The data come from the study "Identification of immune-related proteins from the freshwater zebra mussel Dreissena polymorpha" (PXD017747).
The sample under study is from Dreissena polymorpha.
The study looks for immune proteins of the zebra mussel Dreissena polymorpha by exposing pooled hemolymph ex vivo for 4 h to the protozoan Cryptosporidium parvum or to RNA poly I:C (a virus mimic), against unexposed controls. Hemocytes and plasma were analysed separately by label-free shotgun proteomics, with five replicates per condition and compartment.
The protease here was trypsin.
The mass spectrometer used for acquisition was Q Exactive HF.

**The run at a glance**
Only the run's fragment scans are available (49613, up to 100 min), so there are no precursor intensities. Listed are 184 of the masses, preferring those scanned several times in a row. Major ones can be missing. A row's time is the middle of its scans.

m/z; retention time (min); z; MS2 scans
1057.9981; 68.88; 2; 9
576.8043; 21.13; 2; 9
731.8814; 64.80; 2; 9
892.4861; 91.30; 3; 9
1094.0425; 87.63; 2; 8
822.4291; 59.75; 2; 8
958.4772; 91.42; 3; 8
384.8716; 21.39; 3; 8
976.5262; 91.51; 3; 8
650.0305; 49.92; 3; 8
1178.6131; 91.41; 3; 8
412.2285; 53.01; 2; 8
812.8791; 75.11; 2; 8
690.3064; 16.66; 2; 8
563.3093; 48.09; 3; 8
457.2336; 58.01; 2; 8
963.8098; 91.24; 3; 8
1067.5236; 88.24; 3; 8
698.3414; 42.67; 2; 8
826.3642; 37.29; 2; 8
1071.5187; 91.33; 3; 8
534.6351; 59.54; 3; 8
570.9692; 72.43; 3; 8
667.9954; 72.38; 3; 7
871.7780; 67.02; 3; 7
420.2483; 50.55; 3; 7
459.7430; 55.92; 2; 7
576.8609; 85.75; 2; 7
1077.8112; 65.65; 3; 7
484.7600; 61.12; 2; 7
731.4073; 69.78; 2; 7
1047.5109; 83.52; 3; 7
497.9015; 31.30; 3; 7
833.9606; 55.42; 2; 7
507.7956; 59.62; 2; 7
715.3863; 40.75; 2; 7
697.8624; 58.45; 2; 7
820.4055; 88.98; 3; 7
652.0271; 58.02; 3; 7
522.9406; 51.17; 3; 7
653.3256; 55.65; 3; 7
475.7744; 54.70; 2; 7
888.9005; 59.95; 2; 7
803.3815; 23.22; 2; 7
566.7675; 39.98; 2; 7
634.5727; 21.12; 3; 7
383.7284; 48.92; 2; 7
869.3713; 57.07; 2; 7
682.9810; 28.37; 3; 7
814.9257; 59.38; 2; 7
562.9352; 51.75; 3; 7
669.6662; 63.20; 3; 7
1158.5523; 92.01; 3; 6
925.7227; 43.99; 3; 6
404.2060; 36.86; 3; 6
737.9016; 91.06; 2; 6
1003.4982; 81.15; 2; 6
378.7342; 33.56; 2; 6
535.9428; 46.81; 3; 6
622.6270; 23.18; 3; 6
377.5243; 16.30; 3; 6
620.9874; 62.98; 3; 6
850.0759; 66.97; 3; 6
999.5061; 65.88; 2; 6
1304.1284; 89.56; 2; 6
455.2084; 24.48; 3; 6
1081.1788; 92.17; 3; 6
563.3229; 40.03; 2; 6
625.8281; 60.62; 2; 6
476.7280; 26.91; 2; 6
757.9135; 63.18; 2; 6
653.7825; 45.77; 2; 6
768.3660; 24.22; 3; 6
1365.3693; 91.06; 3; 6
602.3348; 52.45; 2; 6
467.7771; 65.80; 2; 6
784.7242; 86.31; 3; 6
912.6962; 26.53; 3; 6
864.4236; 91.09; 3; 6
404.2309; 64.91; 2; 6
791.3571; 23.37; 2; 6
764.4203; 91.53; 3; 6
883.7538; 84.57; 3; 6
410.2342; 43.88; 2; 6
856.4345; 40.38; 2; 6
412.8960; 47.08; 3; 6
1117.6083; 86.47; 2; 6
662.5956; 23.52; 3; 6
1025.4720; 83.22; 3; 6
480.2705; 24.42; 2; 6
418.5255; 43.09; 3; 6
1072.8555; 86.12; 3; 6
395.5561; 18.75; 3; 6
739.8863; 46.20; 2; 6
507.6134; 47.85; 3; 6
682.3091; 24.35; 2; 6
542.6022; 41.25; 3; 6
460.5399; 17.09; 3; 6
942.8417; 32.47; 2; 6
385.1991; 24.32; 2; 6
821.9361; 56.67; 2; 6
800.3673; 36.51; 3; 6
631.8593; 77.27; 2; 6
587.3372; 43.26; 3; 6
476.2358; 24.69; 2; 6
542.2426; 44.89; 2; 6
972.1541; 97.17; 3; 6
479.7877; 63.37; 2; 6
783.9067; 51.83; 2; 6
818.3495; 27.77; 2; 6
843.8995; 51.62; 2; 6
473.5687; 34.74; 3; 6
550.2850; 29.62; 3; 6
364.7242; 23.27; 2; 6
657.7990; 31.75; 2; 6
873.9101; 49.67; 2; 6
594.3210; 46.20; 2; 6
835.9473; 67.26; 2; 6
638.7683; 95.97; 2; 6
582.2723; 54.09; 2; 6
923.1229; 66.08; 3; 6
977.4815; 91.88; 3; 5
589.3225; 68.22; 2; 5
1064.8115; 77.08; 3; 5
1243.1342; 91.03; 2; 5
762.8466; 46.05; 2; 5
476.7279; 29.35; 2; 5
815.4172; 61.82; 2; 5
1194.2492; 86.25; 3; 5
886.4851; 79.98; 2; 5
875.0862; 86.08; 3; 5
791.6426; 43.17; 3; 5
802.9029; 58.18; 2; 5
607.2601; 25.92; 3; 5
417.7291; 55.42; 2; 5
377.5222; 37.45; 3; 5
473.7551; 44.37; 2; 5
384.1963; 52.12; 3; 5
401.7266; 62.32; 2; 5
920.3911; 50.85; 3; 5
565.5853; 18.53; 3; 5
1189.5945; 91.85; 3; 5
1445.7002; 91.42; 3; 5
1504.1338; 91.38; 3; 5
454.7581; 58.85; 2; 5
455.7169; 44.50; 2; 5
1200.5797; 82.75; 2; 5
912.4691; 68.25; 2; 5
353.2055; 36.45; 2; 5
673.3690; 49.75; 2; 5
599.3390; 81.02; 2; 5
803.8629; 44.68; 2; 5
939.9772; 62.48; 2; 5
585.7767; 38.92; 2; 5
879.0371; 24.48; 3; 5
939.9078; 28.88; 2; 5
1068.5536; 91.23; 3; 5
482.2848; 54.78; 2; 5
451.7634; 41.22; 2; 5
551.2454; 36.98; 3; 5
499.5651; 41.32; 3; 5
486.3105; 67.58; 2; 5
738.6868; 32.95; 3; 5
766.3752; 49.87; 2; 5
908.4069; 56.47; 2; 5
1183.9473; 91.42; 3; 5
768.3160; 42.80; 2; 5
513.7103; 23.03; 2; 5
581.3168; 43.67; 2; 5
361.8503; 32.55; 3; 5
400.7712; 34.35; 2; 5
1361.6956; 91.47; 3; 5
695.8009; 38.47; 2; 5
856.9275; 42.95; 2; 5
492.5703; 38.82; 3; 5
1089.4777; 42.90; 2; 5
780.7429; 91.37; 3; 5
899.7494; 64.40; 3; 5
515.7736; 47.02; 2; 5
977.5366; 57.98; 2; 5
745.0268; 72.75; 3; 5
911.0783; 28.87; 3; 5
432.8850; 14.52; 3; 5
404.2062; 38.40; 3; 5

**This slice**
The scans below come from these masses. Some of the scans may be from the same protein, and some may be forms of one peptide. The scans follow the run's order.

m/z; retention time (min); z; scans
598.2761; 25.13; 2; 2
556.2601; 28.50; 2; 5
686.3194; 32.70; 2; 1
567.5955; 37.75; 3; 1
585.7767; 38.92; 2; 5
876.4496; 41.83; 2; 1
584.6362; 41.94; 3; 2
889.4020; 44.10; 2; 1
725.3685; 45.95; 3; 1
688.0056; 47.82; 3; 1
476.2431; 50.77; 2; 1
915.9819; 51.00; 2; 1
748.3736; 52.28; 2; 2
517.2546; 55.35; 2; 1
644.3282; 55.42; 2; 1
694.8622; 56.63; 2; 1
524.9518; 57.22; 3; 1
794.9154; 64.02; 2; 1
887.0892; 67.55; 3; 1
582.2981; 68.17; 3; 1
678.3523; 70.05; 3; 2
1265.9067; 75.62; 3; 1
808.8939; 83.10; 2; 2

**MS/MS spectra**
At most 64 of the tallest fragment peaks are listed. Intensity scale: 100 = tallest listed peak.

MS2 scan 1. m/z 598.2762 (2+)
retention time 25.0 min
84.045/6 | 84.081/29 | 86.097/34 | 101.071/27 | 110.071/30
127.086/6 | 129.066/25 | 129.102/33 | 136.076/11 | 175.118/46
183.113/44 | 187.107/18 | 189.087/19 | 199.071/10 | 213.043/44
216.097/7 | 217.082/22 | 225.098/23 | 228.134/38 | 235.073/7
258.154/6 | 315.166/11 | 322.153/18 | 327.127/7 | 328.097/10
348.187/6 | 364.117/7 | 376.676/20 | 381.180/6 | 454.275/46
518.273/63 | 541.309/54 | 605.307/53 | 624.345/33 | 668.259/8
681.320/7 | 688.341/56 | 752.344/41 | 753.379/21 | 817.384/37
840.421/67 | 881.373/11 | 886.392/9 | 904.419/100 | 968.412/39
Peptide: GAVSEM(+15.99)SPVM(+15.99)R - confident, 99%
Labelled peaks:
| m/z | ion |
|---|---|
| 84.045 | E-H2O immonium |
| 101.071 | a2+ |
| 129.066 | b2+ |
| 175.118 | y1+ |
| 228.134 | b3+ |
| 258.154 | y2-CH4SO+ |
| 315.166 | b4+ |
| 322.153 | y2+ |
| 364.117 | internal SEM(+15.99) |
| 376.676 | y6++ |
| 454.275 | y4-CH4SO+ |
| 518.273 | y4+ |
| 541.309 | y5-CH4SO+ |
| 605.307 | y5+ |
| 688.341 | y6-CH4SO+ |
| 752.344 | y6+ |
| 817.384 | y7-CH4SO+ |
| 881.373 | y7+ |
| 904.419 | y8-CH4SO+ |
| 968.412 | y8+ |

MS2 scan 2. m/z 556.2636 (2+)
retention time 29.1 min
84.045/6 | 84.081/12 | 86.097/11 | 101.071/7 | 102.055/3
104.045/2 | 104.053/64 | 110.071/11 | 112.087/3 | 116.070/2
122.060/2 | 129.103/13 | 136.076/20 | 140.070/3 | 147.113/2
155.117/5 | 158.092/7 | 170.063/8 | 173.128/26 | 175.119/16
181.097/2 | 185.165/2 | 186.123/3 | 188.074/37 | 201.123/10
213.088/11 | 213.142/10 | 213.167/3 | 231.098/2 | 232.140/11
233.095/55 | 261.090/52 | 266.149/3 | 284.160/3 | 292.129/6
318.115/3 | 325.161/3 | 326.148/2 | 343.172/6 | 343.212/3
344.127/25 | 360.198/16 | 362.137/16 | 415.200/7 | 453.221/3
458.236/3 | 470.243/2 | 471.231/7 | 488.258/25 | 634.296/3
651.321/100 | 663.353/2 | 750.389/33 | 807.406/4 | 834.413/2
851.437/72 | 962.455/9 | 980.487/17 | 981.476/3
Peptide: METVYQQGR - confident, 99%
Labelled peaks:
| m/z | ion |
|---|---|
| 84.045 | E-H2O immonium |
| 101.071 | Q immonium |
| 102.055 | E immonium |
| 104.053 | M immonium |
| 112.087 | R-NH3 immonium |
| 136.076 | Y immonium |
| 158.092 | y1-NH3+ |
| 173.128 | internal TV-CO |
| 175.119 | y1+ |
| 201.123 | internal TV |
| 213.088 | internal ET-H2O |
| 231.098 | internal ET |
| 232.140 | y2+ |
| 233.095 | a2+ |
| 261.090 | b2+ |
| 292.129 | internal YQ |
| 343.172 | y3-NH3+ |
| 344.127 | b3-H2O+ |
| 360.198 | y3+ |
| 362.137 | b3+ |
| 471.231 | y4-NH3+ |
| 488.258 | y4+ |
| 634.296 | y5-NH3+ |
| 651.321 | y5+ |
| 750.389 | y6+ |
| 834.413 | y7-NH3+ |
| 851.437 | y7+ |
| 980.487 | y8+ |

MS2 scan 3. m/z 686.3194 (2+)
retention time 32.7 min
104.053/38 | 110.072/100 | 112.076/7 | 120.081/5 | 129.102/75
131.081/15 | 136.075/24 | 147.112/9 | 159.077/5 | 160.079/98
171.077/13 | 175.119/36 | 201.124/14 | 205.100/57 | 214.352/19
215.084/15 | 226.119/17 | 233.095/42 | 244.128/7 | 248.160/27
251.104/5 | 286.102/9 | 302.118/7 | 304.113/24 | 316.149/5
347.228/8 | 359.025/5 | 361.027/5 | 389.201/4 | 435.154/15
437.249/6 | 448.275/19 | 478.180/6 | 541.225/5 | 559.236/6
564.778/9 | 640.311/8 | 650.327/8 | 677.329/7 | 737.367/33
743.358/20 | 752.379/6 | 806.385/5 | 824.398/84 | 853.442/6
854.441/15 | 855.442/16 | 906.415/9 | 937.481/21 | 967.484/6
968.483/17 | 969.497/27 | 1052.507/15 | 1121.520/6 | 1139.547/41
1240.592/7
Peptide: MTSDLSSSDTVTK - confident, 99%
Labelled peaks:
| m/z | ion |
|---|---|
| 104.053 | M immonium |
| 129.102 | y1-H2O+ |
| 147.112 | y1+ |
| 201.124 | internal LS |
| 205.100 | a2+ |
| 215.084 | b2-H2O+ |
| 233.095 | b2+ |
| 248.160 | y2+ |
| 286.102 | internal TSD-H2O |
| 302.118 | b3-H2O+ |
| 304.113 | internal TSD |
| 316.149 | internal SDL |
| 347.228 | y3+ |
| 435.154 | b4+ |
| 448.275 | y4+ |
| 737.367 | y7+ |
| 806.385 | y8-H2O+ |
| 824.398 | y8+ |
| 937.481 | y9+ |
| 1052.507 | y10+ |
| 1121.520 | y11-H2O+ |
| 1139.547 | y11+ |
| 1240.592 | y12+ |

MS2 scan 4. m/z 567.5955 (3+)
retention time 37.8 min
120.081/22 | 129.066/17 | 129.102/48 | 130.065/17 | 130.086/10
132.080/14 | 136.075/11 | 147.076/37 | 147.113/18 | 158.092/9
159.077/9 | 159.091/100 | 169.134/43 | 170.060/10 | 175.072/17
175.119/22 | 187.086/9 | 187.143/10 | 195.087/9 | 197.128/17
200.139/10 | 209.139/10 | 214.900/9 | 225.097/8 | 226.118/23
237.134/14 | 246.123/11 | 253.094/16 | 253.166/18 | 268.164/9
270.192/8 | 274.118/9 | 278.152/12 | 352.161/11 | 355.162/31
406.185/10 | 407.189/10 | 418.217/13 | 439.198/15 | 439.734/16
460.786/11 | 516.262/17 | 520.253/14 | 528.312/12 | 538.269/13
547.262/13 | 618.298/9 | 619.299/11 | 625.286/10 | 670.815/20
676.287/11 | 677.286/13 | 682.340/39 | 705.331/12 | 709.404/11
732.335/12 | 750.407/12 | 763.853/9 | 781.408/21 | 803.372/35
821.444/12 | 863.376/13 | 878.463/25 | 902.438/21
Peptide: SSWSVDHVATDTHMK - confident, 99%
Labelled peaks:
| m/z | ion |
|---|---|
| 129.102 | y1-H2O+ |
| 130.086 | y1-NH3+ |
| 147.076 | a2+ |
| 147.113 | y1+ |
| 159.091 | W immonium |
| 175.072 | b2+ |
| 278.152 | y2+ |
| 352.161 | internal VDH |
| 516.262 | y4+ |
| 520.253 | y9++ |
| 618.298 | y11-H2O++ |
| 670.815 | y12++ |
| 732.335 | y6+ |
| 763.853 | y13++ |
| 803.372 | y7+ |
| 902.438 | y8+ |

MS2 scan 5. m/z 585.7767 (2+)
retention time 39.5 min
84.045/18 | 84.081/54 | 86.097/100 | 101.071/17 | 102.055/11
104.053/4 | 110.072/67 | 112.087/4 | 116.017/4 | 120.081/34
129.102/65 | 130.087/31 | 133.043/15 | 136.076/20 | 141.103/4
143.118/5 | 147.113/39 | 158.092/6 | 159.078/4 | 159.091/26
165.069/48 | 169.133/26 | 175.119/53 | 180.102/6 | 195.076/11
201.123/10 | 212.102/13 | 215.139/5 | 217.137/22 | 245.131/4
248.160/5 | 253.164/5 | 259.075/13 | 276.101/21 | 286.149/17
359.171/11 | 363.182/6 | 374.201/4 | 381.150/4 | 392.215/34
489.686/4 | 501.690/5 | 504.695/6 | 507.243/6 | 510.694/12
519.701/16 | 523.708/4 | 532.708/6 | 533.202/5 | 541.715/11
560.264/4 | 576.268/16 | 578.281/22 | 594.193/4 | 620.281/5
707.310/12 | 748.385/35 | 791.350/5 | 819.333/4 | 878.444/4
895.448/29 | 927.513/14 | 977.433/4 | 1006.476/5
Peptide: M(+15.99)QFGLADSGTK - confident, 99%
Labelled peaks:
| m/z | ion |
|---|---|
| 84.045 | Q-NH3 immonium |
| 84.081 | K-NH3 immonium |
| 86.097 | L/I immonium |
| 101.071 | Q immonium |
| 104.053 | M immonium |
| 120.081 | F immonium |
| 129.102 | y1-H2O+ |
| 130.087 | y1-NH3+ |
| 147.113 | y1+ |
| 212.102 | b2-CH4SO+ |
| 248.160 | y2+ |
| 259.075 | b2-NH3+ |
| 276.101 | b2+ |
| 359.171 | b3-CH4SO+ |
| 374.201 | y4-H2O+ |
| 392.215 | y4+ |
| 507.243 | y5+ |
| 560.264 | y6-H2O+ |
| 578.281 | y6+ |
| 748.385 | y8+ |
| 895.448 | y9+ |
| 1006.476 | y10-NH3+ |

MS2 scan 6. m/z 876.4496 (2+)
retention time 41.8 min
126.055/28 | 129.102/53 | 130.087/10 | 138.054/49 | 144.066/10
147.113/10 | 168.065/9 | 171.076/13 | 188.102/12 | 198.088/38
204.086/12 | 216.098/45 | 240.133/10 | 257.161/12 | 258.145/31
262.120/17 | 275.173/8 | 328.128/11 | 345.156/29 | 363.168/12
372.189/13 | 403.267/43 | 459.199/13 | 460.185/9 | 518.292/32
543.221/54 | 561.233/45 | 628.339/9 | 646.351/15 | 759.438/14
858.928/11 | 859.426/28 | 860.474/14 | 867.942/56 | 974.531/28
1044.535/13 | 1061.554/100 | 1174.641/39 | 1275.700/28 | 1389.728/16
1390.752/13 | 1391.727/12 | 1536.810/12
Peptide: QSFNTLSNTLQDKQK - confident, 99%
Labelled peaks:
| m/z | ion |
|---|---|
| 129.102 | y1-H2O+ |
| 130.087 | y1-NH3+ |
| 147.113 | y1+ |
| 188.102 | a2+ |
| 198.088 | b2-H2O+ |
| 216.098 | b2+ |
| 257.161 | y2-H2O+ |
| 258.145 | y2-NH3+ |
| 262.120 | internal FN |
| 275.173 | y2+ |
| 345.156 | b3-H2O+ |
| 363.168 | b3+ |
| 372.189 | internal QDK |
| 403.267 | y3+ |
| 459.199 | b4-H2O+ |
| 460.185 | b4-NH3+ |
| 518.292 | y4+ |
| 561.233 | b5-NH3+ |
| 628.339 | y5-H2O+ |
| 646.351 | y5+ |
| 759.438 | y6+ |
| 860.474 | y7+ |
| 867.942 | prec-NH3++ |
| 974.531 | y8+ |
| 1044.535 | y9-NH3+ |
| 1061.554 | y9+ |
| 1174.641 | y10+ |
| 1275.700 | y11+ |
| 1389.728 | y12+ |
| 1536.810 | y13+ |

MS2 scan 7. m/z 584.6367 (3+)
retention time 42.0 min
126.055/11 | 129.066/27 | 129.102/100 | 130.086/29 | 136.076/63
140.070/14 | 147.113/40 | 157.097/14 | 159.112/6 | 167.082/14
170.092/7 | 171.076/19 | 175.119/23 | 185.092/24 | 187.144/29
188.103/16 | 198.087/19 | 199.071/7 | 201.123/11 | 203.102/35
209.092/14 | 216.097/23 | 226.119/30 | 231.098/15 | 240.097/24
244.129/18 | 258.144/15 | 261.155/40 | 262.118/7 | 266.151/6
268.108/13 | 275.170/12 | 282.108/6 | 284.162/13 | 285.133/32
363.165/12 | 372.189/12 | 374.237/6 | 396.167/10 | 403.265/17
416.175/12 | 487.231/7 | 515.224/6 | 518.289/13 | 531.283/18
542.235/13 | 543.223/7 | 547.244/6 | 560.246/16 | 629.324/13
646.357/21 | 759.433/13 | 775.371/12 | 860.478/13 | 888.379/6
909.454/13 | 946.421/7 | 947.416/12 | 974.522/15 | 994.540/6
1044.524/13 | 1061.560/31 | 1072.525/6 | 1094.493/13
The same neutral mass as scan 6, at another charge and at about the same time. Shared peaks include that scan's y2+, y3+, y4+, y5+, y6+, y7+, y8+ and y9+.
Peptide: QSFNTLSNTLQDKQK - confident, 99%
Labelled peaks:
| m/z | ion |
|---|---|
| 129.102 | y1-H2O+ |
| 130.086 | y1-NH3+ |
| 147.113 | y1+ |
| 188.103 | a2+ |
| 198.087 | b2-H2O+ |
| 199.071 | b2-NH3+ |
| 216.097 | b2+ |
| 258.144 | y2-NH3+ |
| 275.170 | y2+ |
| 363.165 | b3+ |
| 372.189 | internal QDK |
| 403.265 | y3+ |
| 518.289 | y4+ |
| 531.283 | y9++ |
| 560.246 | b5-H2O+ |
| 629.324 | y5-NH3+ |
| 646.357 | y5+ |
| 759.433 | y6+ |
| 860.478 | y7+ |
| 974.522 | y8+ |
| 1044.524 | y9-NH3+ |
| 1061.560 | y9+ |

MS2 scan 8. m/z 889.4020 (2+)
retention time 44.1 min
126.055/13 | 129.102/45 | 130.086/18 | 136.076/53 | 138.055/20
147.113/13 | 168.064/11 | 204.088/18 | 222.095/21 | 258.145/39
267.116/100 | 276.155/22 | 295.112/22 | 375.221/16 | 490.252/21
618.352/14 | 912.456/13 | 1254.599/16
Peptide: MYNNNDLYMKDVEK as its M+1 isotope - confident, 98%
Labelled peaks:
| m/z | ion |
|---|---|
| 129.102 | y1-H2O+ |
| 130.086 | y1-NH3+ |
| 136.076 | Y immonium |
| 147.113 | y1+ |
| 258.145 | y2-H2O+ |
| 267.116 | a2+ |
| 276.155 | y2+ |
| 295.112 | b2+ |
| 375.221 | y3+ |
| 490.252 | y4+ |
| 618.352 | y5+ |
| 912.456 | y7+ |
| 1254.599 | y10+ |

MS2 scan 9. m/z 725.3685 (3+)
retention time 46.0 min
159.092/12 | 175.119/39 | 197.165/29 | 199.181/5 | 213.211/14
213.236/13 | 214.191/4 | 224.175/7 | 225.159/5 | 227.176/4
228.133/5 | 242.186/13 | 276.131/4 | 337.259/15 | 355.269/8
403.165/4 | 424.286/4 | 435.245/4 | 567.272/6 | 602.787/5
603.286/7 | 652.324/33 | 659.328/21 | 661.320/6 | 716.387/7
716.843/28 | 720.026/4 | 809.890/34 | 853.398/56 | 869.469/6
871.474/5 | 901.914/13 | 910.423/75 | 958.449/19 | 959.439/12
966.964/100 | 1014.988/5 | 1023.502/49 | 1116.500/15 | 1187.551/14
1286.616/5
Peptide: KLLNSWEVAGTC(+57.02)RPQMQR - confident, 99%
Labelled peaks:
| m/z | ion |
|---|---|
| 159.092 | W immonium |
| 175.119 | y1+ |
| 199.181 | internal LL-CO |
| 214.191 | a2+ |
| 224.175 | b2-H2O+ |
| 225.159 | b2-NH3+ |
| 227.176 | internal LL |
| 228.133 | internal LN |
| 242.186 | b2+ |
| 337.259 | b3-H2O+ |
| 355.269 | b3+ |
| 567.272 | y9++ |
| 602.787 | y10++ |
| 603.286 | y10++ 13C |
| 652.324 | y11++ |
| 659.328 | y5+ |
| 716.843 | y12++ |
| 809.890 | y13++ |
| 853.398 | y14++ |
| 871.474 | b7+ |
| 901.914 | y15-NH3++ |
| 910.423 | y15++ |
| 958.449 | y7-NH3+ |
| 966.964 | y16++ |
| 1014.988 | y17-NH3++ |
| 1023.502 | y17++ |
| 1116.500 | y9-NH3+ |
| 1187.551 | y10-NH3+ |
| 1286.616 | y11-NH3+ |

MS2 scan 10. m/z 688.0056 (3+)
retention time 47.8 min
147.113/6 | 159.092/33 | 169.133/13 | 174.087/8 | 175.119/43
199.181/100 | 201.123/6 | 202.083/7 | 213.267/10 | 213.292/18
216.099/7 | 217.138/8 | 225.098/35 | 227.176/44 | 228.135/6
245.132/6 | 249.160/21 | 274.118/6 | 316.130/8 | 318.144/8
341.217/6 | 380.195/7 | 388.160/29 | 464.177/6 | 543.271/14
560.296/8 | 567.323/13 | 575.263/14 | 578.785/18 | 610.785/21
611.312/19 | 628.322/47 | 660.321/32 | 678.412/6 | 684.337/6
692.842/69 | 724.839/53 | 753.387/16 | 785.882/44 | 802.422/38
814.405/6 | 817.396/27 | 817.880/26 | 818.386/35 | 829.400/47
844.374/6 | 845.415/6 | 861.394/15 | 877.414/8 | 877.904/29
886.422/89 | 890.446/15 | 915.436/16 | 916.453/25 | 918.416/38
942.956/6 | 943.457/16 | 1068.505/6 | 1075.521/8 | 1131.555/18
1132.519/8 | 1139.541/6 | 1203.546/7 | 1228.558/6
Peptide: LLNSWEVAGTC(+57.02)RPQM(+15.99)QR - confident, 99%
Labelled peaks:
| m/z | ion |
|---|---|
| 159.092 | W immonium |
| 175.119 | y1+ |
| 199.181 | a2+ |
| 227.176 | b2+ |
| 228.135 | internal VAG |
| 341.217 | b3+ |
| 388.160 | internal NSW |
| 575.263 | y9++ |
| 578.785 | y10-CH4SO++ |
| 610.785 | y10++ |
| 628.322 | y11-CH4SO++ |
| 660.321 | y11++ |
| 692.842 | y12-CH4SO++ |
| 724.839 | y12++ |
| 785.882 | y13-CH4SO++ |
| 814.405 | y6-NH3+ |
| 817.880 | y13++ |
| 818.386 | y13++ 13C |
| 829.400 | y14-CH4SO++ |
| 861.394 | y14++ |
| 886.422 | y15-CH4SO++ |
| 918.416 | y15++ |
| 1203.546 | y10-NH3+ |

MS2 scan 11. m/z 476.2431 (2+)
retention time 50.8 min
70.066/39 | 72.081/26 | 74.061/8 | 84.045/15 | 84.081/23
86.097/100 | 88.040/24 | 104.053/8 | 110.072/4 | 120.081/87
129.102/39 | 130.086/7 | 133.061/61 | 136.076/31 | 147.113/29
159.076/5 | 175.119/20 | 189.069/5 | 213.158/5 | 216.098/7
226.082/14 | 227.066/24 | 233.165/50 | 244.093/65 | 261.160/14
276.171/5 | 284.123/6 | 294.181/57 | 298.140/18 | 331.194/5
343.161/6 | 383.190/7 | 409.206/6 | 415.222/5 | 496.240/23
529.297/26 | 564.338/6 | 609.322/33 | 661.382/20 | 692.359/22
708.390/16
Peptide: DQVLSDFK - confident, 99%
Labelled peaks:
| m/z | ion |
|---|---|
| 72.081 | V immonium |
| 84.045 | Q-NH3 immonium |
| 84.081 | K-NH3 immonium |
| 86.097 | L/I immonium |
| 88.040 | a1+ |
| 120.081 | F immonium |
| 129.102 | y1-H2O+ |
| 130.086 | y1-NH3+ |
| 147.113 | y1+ |
| 213.158 | internal VL |
| 216.098 | a2+ |
| 226.082 | b2-H2O+ |
| 227.066 | b2-NH3+ |
| 244.093 | b2+ |
| 276.171 | y2-H2O+ |
| 294.181 | y2+ |
| 343.161 | b3+ |
| 409.206 | y3+ |
| 496.240 | y4+ |
| 609.322 | y5+ |
| 708.390 | y6+ |

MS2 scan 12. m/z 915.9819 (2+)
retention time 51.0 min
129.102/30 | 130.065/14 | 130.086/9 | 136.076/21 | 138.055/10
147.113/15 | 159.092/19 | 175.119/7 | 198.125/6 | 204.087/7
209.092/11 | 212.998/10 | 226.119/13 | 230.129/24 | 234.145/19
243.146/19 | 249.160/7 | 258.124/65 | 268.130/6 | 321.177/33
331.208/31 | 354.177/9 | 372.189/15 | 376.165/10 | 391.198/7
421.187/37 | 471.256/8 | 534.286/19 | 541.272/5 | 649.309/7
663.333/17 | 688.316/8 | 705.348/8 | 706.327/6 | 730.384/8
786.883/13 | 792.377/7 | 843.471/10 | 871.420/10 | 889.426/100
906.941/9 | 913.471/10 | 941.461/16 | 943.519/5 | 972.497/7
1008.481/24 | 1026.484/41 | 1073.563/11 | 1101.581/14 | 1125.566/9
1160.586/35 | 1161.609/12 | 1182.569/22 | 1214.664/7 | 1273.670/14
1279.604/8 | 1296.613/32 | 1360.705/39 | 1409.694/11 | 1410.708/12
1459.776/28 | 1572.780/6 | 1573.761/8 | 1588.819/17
Peptide: NKEVSLSTELAVNDGVR - confident, 99%
Labelled peaks:
| m/z | ion |
|---|---|
| 175.119 | y1+ |
| 226.119 | b2-NH3+ |
| 243.146 | b2+ |
| 331.208 | y3+ |
| 354.177 | b3-H2O+ |
| 372.189 | b3+ |
| 471.256 | b4+ |
| 730.384 | y7+ |
| 843.471 | y8+ |
| 972.497 | y9+ |
| 1073.563 | y10+ |
| 1101.581 | b10+ |
| 1160.586 | y11+ |
| 1273.670 | y12+ |
| 1360.705 | y13+ |
| 1459.776 | y14+ |
| 1588.819 | y15+ |

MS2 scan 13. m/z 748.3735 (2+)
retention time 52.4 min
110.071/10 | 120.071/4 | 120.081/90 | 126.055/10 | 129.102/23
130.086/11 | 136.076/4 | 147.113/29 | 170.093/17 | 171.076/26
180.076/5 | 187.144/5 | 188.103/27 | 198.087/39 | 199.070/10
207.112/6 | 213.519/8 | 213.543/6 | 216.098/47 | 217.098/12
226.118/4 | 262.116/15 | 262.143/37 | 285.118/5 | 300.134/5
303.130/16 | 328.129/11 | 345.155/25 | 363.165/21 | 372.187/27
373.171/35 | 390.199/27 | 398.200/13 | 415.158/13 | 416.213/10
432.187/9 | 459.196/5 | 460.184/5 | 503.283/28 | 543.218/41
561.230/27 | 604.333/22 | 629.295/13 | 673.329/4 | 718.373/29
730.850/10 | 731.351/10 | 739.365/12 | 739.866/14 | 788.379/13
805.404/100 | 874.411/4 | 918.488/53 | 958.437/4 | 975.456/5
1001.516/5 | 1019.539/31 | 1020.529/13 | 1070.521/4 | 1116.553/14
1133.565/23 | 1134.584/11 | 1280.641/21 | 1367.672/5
Relative to scan 6, the neutral mass is about 256.15 Da lighter. Recurring here: scan 6's b2+, b3+ and y1+. Shifted by that mass: that scan's y4+ to 262.143 (y2+ here), y5+ to 390.199 (y3+ here), y6+ to 503.283 (y4+ here), y7+ to 604.333 (y5+ here), y8+ to 718.373 (y6+ here).
Peptide: QSFNTLSNTLQDK - confident, 99%
Labelled peaks:
| m/z | ion |
|---|---|
| 120.081 | F immonium |
| 129.102 | y1-H2O+ |
| 130.086 | y1-NH3+ |
| 147.113 | y1+ |
| 188.103 | a2+ |
| 198.087 | b2-H2O+ |
| 199.070 | b2-NH3+ |
| 216.098 | b2+ |
| 262.143 | y2+ |
| 285.118 | internal SNT-H2O |
| 303.130 | internal SNT |
| 345.155 | b3-H2O+ |
| 363.165 | b3+ |
| 372.187 | y3-H2O+ |
| 373.171 | y3-NH3+ |
| 390.199 | y3+ |
| 416.213 | internal NTLS |
| 459.196 | b4-H2O+ |
| 460.184 | b4-NH3+ |
| 503.283 | y4+ |
| 561.230 | b5-NH3+ |
| 604.333 | y5+ |
| 673.329 | b6-H2O+ |
| 718.373 | y6+ |
| 739.365 | prec-H2O++ |
| 739.866 | prec-NH3++ |
| 788.379 | y7-NH3+ |
| 805.404 | y7+ |
| 874.411 | b8-H2O+ |
| 918.488 | y8+ |
| 975.456 | b9-H2O+ |
| 1001.516 | y9-H2O+ |
| 1019.539 | y9+ |
| 1116.553 | y10-NH3+ |
| 1133.565 | y10+ |
| 1280.641 | y11+ |
| 1367.672 | y12+ |

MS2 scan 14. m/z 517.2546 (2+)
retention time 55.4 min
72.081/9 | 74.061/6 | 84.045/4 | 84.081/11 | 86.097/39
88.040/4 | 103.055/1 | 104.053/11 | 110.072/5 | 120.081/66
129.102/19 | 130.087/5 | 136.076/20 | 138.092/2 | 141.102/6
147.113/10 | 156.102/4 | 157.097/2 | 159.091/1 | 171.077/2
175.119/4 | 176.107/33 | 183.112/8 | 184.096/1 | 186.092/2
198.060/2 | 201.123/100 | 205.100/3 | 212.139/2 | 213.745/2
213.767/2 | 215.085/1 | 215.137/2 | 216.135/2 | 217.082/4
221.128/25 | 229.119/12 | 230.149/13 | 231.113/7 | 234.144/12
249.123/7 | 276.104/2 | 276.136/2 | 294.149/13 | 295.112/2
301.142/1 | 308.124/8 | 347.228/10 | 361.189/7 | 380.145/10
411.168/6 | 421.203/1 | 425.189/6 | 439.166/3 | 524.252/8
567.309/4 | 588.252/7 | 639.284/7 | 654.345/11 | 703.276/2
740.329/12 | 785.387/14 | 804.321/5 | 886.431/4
Peptide: FTMSGYLSK - confident, 99%
Labelled peaks:
| m/z | ion |
|---|---|
| 74.061 | T immonium |
| 84.081 | K-NH3 immonium |
| 86.097 | L/I immonium |
| 104.053 | M immonium |
| 120.081 | F immonium |
| 129.102 | y1-H2O+ |
| 130.087 | y1-NH3+ |
| 136.076 | Y immonium |
| 147.113 | y1+ |
| 183.112 | internal LS-H2O |
| 201.123 | internal LS |
| 216.135 | y2-H2O+ |
| 221.128 | a2+ |
| 231.113 | b2-H2O+ |
| 234.144 | y2+ |
| 249.123 | b2+ |
| 308.124 | internal SGY |
| 347.228 | y3+ |
| 439.166 | internal MSGY |
| 567.309 | y5+ |
| 654.345 | y6+ |
| 785.387 | y7+ |
| 886.431 | y8+ |
Apparently also in the isolation window: DLTDYMM(+15.99)K (2+, m/z 516.72): b2+ 229.119, y2+ 294.149, y3+ 425.189, y4+ 588.252, y5+ 703.276, y6+ 804.321

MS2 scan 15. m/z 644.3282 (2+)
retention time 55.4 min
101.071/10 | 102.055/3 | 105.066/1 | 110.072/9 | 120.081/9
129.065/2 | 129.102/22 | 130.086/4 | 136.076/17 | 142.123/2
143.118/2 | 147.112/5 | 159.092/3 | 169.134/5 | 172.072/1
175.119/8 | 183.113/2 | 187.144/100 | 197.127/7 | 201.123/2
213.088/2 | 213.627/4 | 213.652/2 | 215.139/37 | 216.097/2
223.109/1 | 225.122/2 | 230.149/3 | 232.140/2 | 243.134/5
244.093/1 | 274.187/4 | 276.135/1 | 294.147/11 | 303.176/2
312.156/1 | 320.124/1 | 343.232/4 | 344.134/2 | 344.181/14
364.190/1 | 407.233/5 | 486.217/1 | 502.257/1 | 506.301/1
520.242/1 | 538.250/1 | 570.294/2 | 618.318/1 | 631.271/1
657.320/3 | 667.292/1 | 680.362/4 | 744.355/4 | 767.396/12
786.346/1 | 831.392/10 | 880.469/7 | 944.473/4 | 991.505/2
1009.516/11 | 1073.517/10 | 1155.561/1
Peptide: TIEISSSYLM(+15.99)K - confident, 99%
Labelled peaks:
| m/z | ion |
|---|---|
| 102.055 | E immonium |
| 129.102 | y1-H2O+ |
| 130.086 | y1-NH3+ |
| 136.076 | Y immonium |
| 147.112 | y1+ |
| 183.113 | internal IS-H2O |
| 187.144 | a2+ |
| 197.127 | b2-H2O+ |
| 201.123 | internal IS |
| 215.139 | b2+ |
| 225.122 | internal IE-H2O |
| 230.149 | y2-CH4SO+ |
| 243.134 | internal IE |
| 276.135 | y2-H2O+ |
| 294.147 | y2+ |
| 343.232 | y3-CH4SO+ |
| 344.181 | b3+ |
| 407.233 | y3+ |
| 570.294 | y4+ |
| 657.320 | y5+ |
| 680.362 | y6-CH4SO+ |
| 744.355 | y6+ |
| 767.396 | y7-CH4SO+ |
| 831.392 | y7+ |
| 880.469 | y8-CH4SO+ |
| 944.473 | y8+ |
| 1009.516 | y9-CH4SO+ |
| 1073.517 | y9+ |

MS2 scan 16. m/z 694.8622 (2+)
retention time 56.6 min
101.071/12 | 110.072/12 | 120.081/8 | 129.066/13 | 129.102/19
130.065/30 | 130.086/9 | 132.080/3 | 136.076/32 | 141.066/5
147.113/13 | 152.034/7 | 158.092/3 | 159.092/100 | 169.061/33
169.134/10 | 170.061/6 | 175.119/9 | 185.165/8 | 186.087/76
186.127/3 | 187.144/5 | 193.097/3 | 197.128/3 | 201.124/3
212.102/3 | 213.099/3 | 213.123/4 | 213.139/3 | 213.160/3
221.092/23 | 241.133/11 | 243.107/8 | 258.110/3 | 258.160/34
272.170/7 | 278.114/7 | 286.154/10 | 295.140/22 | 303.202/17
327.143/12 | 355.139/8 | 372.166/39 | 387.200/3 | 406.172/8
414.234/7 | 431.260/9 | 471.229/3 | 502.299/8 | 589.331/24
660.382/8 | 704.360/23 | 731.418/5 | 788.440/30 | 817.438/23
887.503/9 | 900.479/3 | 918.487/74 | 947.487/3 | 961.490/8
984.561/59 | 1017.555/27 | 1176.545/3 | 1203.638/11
Peptide: GQWVTLDSAQGVK - confident, 99%
Labelled peaks:
| m/z | ion |
|---|---|
| 101.071 | Q immonium |
| 129.102 | y1-H2O+ |
| 130.086 | y1-NH3+ |
| 147.113 | y1+ |
| 158.092 | a2+ |
| 159.092 | W immonium |
| 169.061 | b2-NH3+ |
| 186.087 | b2+ |
| 201.124 | internal VT |
| 258.160 | internal WV-CO |
| 286.154 | internal WV |
| 303.202 | y3+ |
| 355.139 | b3-NH3+ |
| 372.166 | b3+ |
| 387.200 | internal WVT |
| 414.234 | y4-NH3+ |
| 431.260 | y4+ |
| 471.229 | b4+ |
| 502.299 | y5+ |
| 589.331 | y6+ |
| 704.360 | y7+ |
| 817.438 | y8+ |
| 900.479 | y9-H2O+ |
| 918.487 | y9+ |
| 1017.555 | y10+ |
| 1203.638 | y11+ |

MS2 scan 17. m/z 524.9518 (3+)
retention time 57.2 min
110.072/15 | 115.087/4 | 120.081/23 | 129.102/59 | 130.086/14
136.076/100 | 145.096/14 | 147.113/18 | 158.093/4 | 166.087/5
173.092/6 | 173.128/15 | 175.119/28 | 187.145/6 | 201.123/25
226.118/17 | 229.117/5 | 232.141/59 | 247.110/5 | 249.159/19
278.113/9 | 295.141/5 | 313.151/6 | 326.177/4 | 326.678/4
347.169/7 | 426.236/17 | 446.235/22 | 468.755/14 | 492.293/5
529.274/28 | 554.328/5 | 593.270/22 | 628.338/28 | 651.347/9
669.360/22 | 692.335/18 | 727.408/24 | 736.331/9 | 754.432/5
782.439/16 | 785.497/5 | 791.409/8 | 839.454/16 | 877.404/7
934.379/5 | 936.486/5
Peptide: DLKPQSIVVM(+15.99)VDGR - confident, 99%
Labelled peaks:
| m/z | ion |
|---|---|
| 158.093 | y1-NH3+ |
| 175.119 | y1+ |
| 201.123 | a2+ |
| 229.117 | b2+ |
| 232.141 | y2+ |
| 295.141 | internal PQS-H2O |
| 313.151 | internal PQS |
| 326.177 | b6-H2O++ |
| 347.169 | y3+ |
| 426.236 | internal PQSI |
| 446.235 | y4+ |
| 529.274 | y5-CH4SO+ |
| 593.270 | y5+ |
| 628.338 | y6-CH4SO+ |
| 651.347 | b6-H2O+ |
| 669.360 | b6+ |
| 692.335 | y6+ |
| 727.408 | y7-CH4SO+ |
| 782.439 | b7+ |
| 791.409 | y7+ |

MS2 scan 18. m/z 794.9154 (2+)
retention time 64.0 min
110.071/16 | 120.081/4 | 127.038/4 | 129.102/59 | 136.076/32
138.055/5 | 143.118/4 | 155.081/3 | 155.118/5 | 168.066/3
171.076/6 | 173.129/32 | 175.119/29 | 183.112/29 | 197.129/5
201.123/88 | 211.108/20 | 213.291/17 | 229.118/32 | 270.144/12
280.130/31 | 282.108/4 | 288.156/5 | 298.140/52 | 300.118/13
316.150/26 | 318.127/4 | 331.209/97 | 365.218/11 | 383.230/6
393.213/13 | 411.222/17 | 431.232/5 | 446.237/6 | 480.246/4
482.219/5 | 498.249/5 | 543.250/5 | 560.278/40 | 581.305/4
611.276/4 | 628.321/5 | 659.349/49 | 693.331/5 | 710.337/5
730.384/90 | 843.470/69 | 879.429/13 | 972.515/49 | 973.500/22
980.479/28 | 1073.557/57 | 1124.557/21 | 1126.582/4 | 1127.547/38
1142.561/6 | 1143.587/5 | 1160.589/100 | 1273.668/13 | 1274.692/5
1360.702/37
Relative to scan 12, this peptide measures about 242.13 Da lighter. Shared peaks include that scan's y3+, y7+, y8+, y9+, y10+, y11+, y12+ and y13+. Moved by the same mass: that scan's b4+ to 229.118 (b2+ here).
Peptide: EVSLSTELAVNDGVR - confident, 99%
Labelled peaks:
| m/z | ion |
|---|---|
| 175.119 | y1+ |
| 201.123 | a2+ |
| 211.108 | b2-H2O+ |
| 229.118 | b2+ |
| 288.156 | a3+ |
| 298.140 | b3-H2O+ |
| 300.118 | internal STE-H2O |
| 316.150 | b3+ |
| 318.127 | internal STE |
| 331.209 | y3+ |
| 411.222 | b4-H2O+ |
| 446.237 | y4+ |
| 543.250 | y5-NH3+ |
| 560.278 | y5+ |
| 659.349 | y6+ |
| 730.384 | y7+ |
| 843.470 | y8+ |
| 972.515 | y9+ |
| 1073.557 | y10+ |
| 1143.587 | b11+ |
| 1160.589 | y11+ |
| 1273.668 | y12+ |
| 1360.702 | y13+ |

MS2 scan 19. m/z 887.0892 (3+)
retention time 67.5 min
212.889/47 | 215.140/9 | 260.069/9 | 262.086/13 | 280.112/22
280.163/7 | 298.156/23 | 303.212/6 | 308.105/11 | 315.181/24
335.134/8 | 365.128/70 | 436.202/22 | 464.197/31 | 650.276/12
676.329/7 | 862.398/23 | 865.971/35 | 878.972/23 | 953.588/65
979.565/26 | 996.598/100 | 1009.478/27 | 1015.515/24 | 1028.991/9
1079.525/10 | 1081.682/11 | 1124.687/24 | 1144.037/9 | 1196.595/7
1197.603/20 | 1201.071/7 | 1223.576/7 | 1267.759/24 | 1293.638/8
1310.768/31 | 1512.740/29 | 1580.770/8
Peptide: NGYENSDGKISSLGNIFWDEEKR as its M+1 isotope - probable, 90%
Labelled peaks:
| m/z | ion |
|---|---|
| 303.212 | y2+ |
| 335.134 | b3+ |
| 676.329 | y5+ |
| 862.398 | y6+ |
| 1009.478 | y7+ |
| 1293.638 | y10+ |
| 1580.770 | y13+ |

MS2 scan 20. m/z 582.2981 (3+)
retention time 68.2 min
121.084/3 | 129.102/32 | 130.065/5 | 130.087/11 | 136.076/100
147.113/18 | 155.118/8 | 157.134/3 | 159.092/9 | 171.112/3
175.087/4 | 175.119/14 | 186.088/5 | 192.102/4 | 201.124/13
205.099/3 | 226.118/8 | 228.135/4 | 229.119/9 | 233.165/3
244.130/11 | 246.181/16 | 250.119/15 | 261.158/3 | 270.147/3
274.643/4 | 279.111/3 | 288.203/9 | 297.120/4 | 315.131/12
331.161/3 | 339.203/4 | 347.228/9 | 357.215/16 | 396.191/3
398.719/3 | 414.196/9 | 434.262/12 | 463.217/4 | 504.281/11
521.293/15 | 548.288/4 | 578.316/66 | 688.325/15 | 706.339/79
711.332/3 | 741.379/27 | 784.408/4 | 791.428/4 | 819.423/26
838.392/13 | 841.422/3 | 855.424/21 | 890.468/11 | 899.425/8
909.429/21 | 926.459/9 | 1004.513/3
Peptide: KDLFSDIANYGSSTVK - confident, 99%
Labelled peaks:
| m/z | ion |
|---|---|
| 129.102 | y1-H2O+ |
| 130.087 | y1-NH3+ |
| 136.076 | Y immonium |
| 147.113 | y1+ |
| 186.088 | internal AN |
| 201.124 | internal TV |
| 226.118 | b2-H2O+ |
| 229.119 | internal DL |
| 233.165 | internal LF-CO |
| 244.130 | b2+ |
| 246.181 | y2+ |
| 261.158 | internal LF |
| 339.203 | b3-H2O+ |
| 347.228 | y3+ |
| 357.215 | b3+ |
| 414.196 | internal DIAN |
| 434.262 | y4+ |
| 463.217 | internal DLFS |
| 504.281 | b4+ |
| 521.293 | y5+ |
| 578.316 | y6+ |
| 688.325 | b6-H2O+ |
| 706.339 | b6+ |
| 741.379 | y7+ |
| 791.428 | a7+ |
| 819.423 | b7+ |
| 838.392 | y8-NH3+ |
| 855.424 | y8+ |
| 890.468 | b8+ |
| 909.429 | y9-NH3+ |
| 926.459 | y9+ |
| 1004.513 | b9+ |

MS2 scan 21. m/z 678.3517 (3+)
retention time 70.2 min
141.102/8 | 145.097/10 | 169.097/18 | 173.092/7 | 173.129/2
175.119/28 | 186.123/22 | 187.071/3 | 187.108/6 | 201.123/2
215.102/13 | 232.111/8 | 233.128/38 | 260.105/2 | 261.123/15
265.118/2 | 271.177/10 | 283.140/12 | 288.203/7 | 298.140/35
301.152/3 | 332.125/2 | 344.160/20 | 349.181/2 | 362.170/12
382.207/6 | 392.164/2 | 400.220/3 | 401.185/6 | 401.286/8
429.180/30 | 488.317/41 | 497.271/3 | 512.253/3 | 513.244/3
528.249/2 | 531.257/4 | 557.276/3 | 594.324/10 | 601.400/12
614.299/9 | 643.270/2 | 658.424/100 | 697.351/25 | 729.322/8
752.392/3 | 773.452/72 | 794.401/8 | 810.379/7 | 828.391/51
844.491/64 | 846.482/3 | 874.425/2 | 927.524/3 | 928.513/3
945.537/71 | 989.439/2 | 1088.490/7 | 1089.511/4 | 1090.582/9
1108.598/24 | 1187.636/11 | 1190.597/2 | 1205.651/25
Peptide: VDGKPAEMPYTADGLSILR - confident, 99%
Labelled peaks:
| m/z | ion |
|---|---|
| 141.102 | internal PA-CO |
| 145.097 | internal TA-CO |
| 169.097 | internal PA |
| 173.092 | internal TA |
| 173.129 | internal LS-CO |
| 175.119 | y1+ |
| 186.123 | internal GK |
| 187.071 | internal AD |
| 187.108 | a2+ |
| 201.123 | internal LS |
| 215.102 | b2+ |
| 233.128 | internal PY-CO |
| 261.123 | internal PY |
| 265.118 | internal YT |
| 271.177 | y2-NH3+ |
| 288.203 | y2+ |
| 298.140 | internal PAE |
| 301.152 | internal DGK |
| 332.125 | internal AEM |
| 344.160 | internal PYT-H2O |
| 349.181 | b7++ |
| 362.170 | internal PYT |
| 382.207 | b4-H2O+ |
| 392.164 | internal MPY |
| 400.220 | b4+ |
| 401.286 | y3+ |
| 429.180 | internal PAEM |
| 488.317 | y4+ |
| 497.271 | b5+ |
| 594.324 | y11-H2O++ |
| 601.400 | y5+ |
| 658.424 | y6+ |
| 697.351 | b7+ |
| 773.452 | y7+ |
| 810.379 | b8-H2O+ |
| 828.391 | b8+ |
| 844.491 | y8+ |
| 927.524 | y9-H2O+ |
| 928.513 | y9-NH3+ |
| 945.537 | y9+ |
| 1090.582 | y10-H2O+ |
| 1108.598 | y10+ |
| 1187.636 | y11-H2O+ |
| 1205.651 | y11+ |

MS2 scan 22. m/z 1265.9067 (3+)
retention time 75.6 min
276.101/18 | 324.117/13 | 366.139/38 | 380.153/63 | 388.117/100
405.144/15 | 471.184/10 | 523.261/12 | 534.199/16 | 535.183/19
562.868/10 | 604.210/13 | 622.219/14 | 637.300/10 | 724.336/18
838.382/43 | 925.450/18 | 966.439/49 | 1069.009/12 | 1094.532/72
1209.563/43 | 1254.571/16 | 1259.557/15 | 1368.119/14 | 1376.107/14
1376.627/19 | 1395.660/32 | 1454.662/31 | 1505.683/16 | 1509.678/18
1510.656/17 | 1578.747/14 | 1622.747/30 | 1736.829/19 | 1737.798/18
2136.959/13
Peptide: QM(+15.99)EFSFTGVNEGESVNGDLNLNWDKQNSNSNFR as its M+2 isotope - possible, 55%; alternatively QM(+15.99)EFSFTGVNEGESVN(+0.98)GDLNLNWDKQNSNSNFR as its M+1 isotope - unlikely, 30%; alternatively QM(+15.99)EFSFTGVN(+0.98)EGESVNGDLNLNWDKQNSNSNFR as its M+1 isotope - unlikely, 10%
Either deamidation, or the instrument picked a heavier isotope.
Labelled peaks for the leading candidate:
| m/z | ion |
|---|---|
| 276.101 | b2+ |
| 388.117 | b3-NH3+ |
| 405.144 | b3+ |
| 523.261 | y4+ |
| 534.199 | b4-H2O+ |
| 535.183 | b4-NH3+ |
| 622.219 | b5-NH3+ |
| 637.300 | y5+ |
| 724.336 | y6+ |
| 838.382 | y7+ |
| 925.450 | y15++ |
| 966.439 | y8+ |
| 1094.532 | y9+ |
| 1209.563 | y10+ |
| 1254.571 | y22++ |
| 1259.557 | prec-NH3+++ |
| 1376.107 | y24++ |
| 1509.678 | y12+ |
| 1622.747 | y13+ |
| 1736.829 | y14+ |

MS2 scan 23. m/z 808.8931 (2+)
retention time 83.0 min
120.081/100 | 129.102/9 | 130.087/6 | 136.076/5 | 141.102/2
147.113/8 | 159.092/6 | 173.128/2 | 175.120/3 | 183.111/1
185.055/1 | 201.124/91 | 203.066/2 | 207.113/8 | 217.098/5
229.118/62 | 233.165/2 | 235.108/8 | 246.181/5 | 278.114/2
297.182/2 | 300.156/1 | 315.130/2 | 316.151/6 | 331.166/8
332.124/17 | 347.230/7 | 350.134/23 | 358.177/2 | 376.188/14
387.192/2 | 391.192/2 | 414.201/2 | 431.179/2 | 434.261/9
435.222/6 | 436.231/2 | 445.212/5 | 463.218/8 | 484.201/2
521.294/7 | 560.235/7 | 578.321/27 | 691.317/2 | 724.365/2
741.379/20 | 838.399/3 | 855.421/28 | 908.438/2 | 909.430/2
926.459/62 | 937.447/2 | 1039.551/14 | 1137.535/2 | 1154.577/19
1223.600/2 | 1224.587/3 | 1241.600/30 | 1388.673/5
Compared with scan 20, this peptide measures about 128.10 Da lighter. Recurring here: that scan's y2+, y3+, y4+, y5+, y6+, y7+, y8+ and y9+. Shifted by that mass: scan 20's b3+ to 229.118 (b2+ here), b4+ to 376.188 (b3+ here).
Peptide: DLFSDIANYGSSTVK - confident, 99%
Labelled peaks:
| m/z | ion |
|---|---|
| 120.081 | F immonium |
| 129.102 | y1-H2O+ |
| 130.087 | y1-NH3+ |
| 136.076 | Y immonium |
| 147.113 | y1+ |
| 185.055 | internal SD-H2O |
| 201.124 | a2+ |
| 203.066 | internal SD |
| 207.113 | internal FS-CO |
| 217.098 | internal FS-H2O |
| 229.118 | b2+ |
| 235.108 | internal FS |
| 246.181 | y2+ |
| 278.114 | internal NY |
| 300.156 | internal DIA |
| 316.151 | internal SDI |
| 332.124 | internal FSD-H2O |
| 347.230 | y3+ |
| 350.134 | internal FSD |
| 358.177 | b3-H2O+ |
| 376.188 | b3+ |
| 414.201 | internal DIAN |
| 434.261 | y4+ |
| 435.222 | a4+ |
| 445.212 | b4-H2O+ |
| 463.218 | b4+ |
| 521.294 | y5+ |
| 560.235 | b5-H2O+ |
| 578.321 | y6+ |
| 741.379 | y7+ |
| 838.399 | y8-NH3+ |
| 855.421 | y8+ |
| 908.438 | y9-H2O+ |
| 909.430 | y9-NH3+ |
| 926.459 | y9+ |
| 1039.551 | y10+ |
| 1137.535 | y11-NH3+ |
| 1154.577 | y11+ |
| 1223.600 | y12-H2O+ |
| 1224.587 | y12-NH3+ |
| 1241.600 | y12+ |
| 1388.673 | y13+ |

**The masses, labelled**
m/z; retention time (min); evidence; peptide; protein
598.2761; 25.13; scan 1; GAVSEM(+15.99)SPVM(+15.99)R; VWFD domain-containing protein (A0A9D4H8U5)
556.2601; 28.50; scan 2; METVYQQGR; VWFD domain-containing protein (A0A9D4H8U5)
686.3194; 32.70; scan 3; MTSDLSSSDTVTK; VWFD domain-containing protein (A0A9D4H8U5)
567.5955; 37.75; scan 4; SSWSVDHVATDTHMK; VWFD domain-containing protein (A0A9D4H8U5)
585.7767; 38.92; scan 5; M(+15.99)QFGLADSGTK; VWFD domain-containing protein (A0A9D4H8U5)
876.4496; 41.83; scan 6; QSFNTLSNTLQDKQK; VWFD domain-containing protein (A0A9D4H8U5)
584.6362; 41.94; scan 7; QSFNTLSNTLQDKQK; VWFD domain-containing protein (A0A9D4H8U5)
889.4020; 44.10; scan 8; MYNNNDLYMKDVEK as its M+1 isotope; VWFD domain-containing protein (A0A9D4H8U5)
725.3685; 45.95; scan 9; KLLNSWEVAGTC(+57.02)RPQMQR; VWFD domain-containing protein (A0A9D4H8U5)
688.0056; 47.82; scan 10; LLNSWEVAGTC(+57.02)RPQM(+15.99)QR; VWFD domain-containing protein (A0A9D4H8U5)
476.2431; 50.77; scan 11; DQVLSDFK; VWFD domain-containing protein (A0A9D4H8U5)
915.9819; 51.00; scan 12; NKEVSLSTELAVNDGVR; VWFD domain-containing protein (A0A9D4H8U5)
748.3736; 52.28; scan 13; QSFNTLSNTLQDK; VWFD domain-containing protein (A0A9D4H8U5)
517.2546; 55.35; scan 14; FTMSGYLSK; VWFD domain-containing protein (A0A9D4H8U5)
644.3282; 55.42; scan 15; TIEISSSYLM(+15.99)K; VWFD domain-containing protein (A0A9D4H8U5)
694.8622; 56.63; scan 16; GQWVTLDSAQGVK; VWFD domain-containing protein (A0A9D4H8U5)
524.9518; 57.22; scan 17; DLKPQSIVVM(+15.99)VDGR; VWFD domain-containing protein (A0A9D4H8U5)
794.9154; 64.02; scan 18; EVSLSTELAVNDGVR; VWFD domain-containing protein (A0A9D4H8U5)
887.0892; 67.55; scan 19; NGYENSDGKISSLGNIFWDEEKR as its M+1 isotope; VWFD domain-containing protein (A0A9D4H8U5)
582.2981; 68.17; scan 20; KDLFSDIANYGSSTVK; VWFD domain-containing protein (A0A9D4H8U5)
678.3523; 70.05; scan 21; VDGKPAEMPYTADGLSILR; VWFD domain-containing protein (A0A9D4H8U5)
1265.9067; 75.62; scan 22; QM(+15.99)EFSFTGVNEGESVNGDLNLNWDKQNSNSNFR as its M+2 isotope (uncertain); VWFD domain-containing protein (A0A9D4H8U5)
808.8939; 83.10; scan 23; DLFSDIANYGSSTVK; VWFD domain-containing protein (A0A9D4H8U5)

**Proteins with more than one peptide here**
- Scans 1, 2, 3, 4, 5, 6, 7, 8, 9, 10, 11, 12, 13, 14, 15, 16, 17, 18, 19, 20, 21, 22 and 23: 22 peptides of VWFD domain-containing protein (DPMN_105036, A0A9D4H8U5). These scans cover residues 548-591, 613-635, 724-740, 773-800, 940-981, 1019-1032, 1052-1060, 1259-1266, 1309-1317, 1406-1449, 1451-1463 and 1513-1530 of its 1910 residues.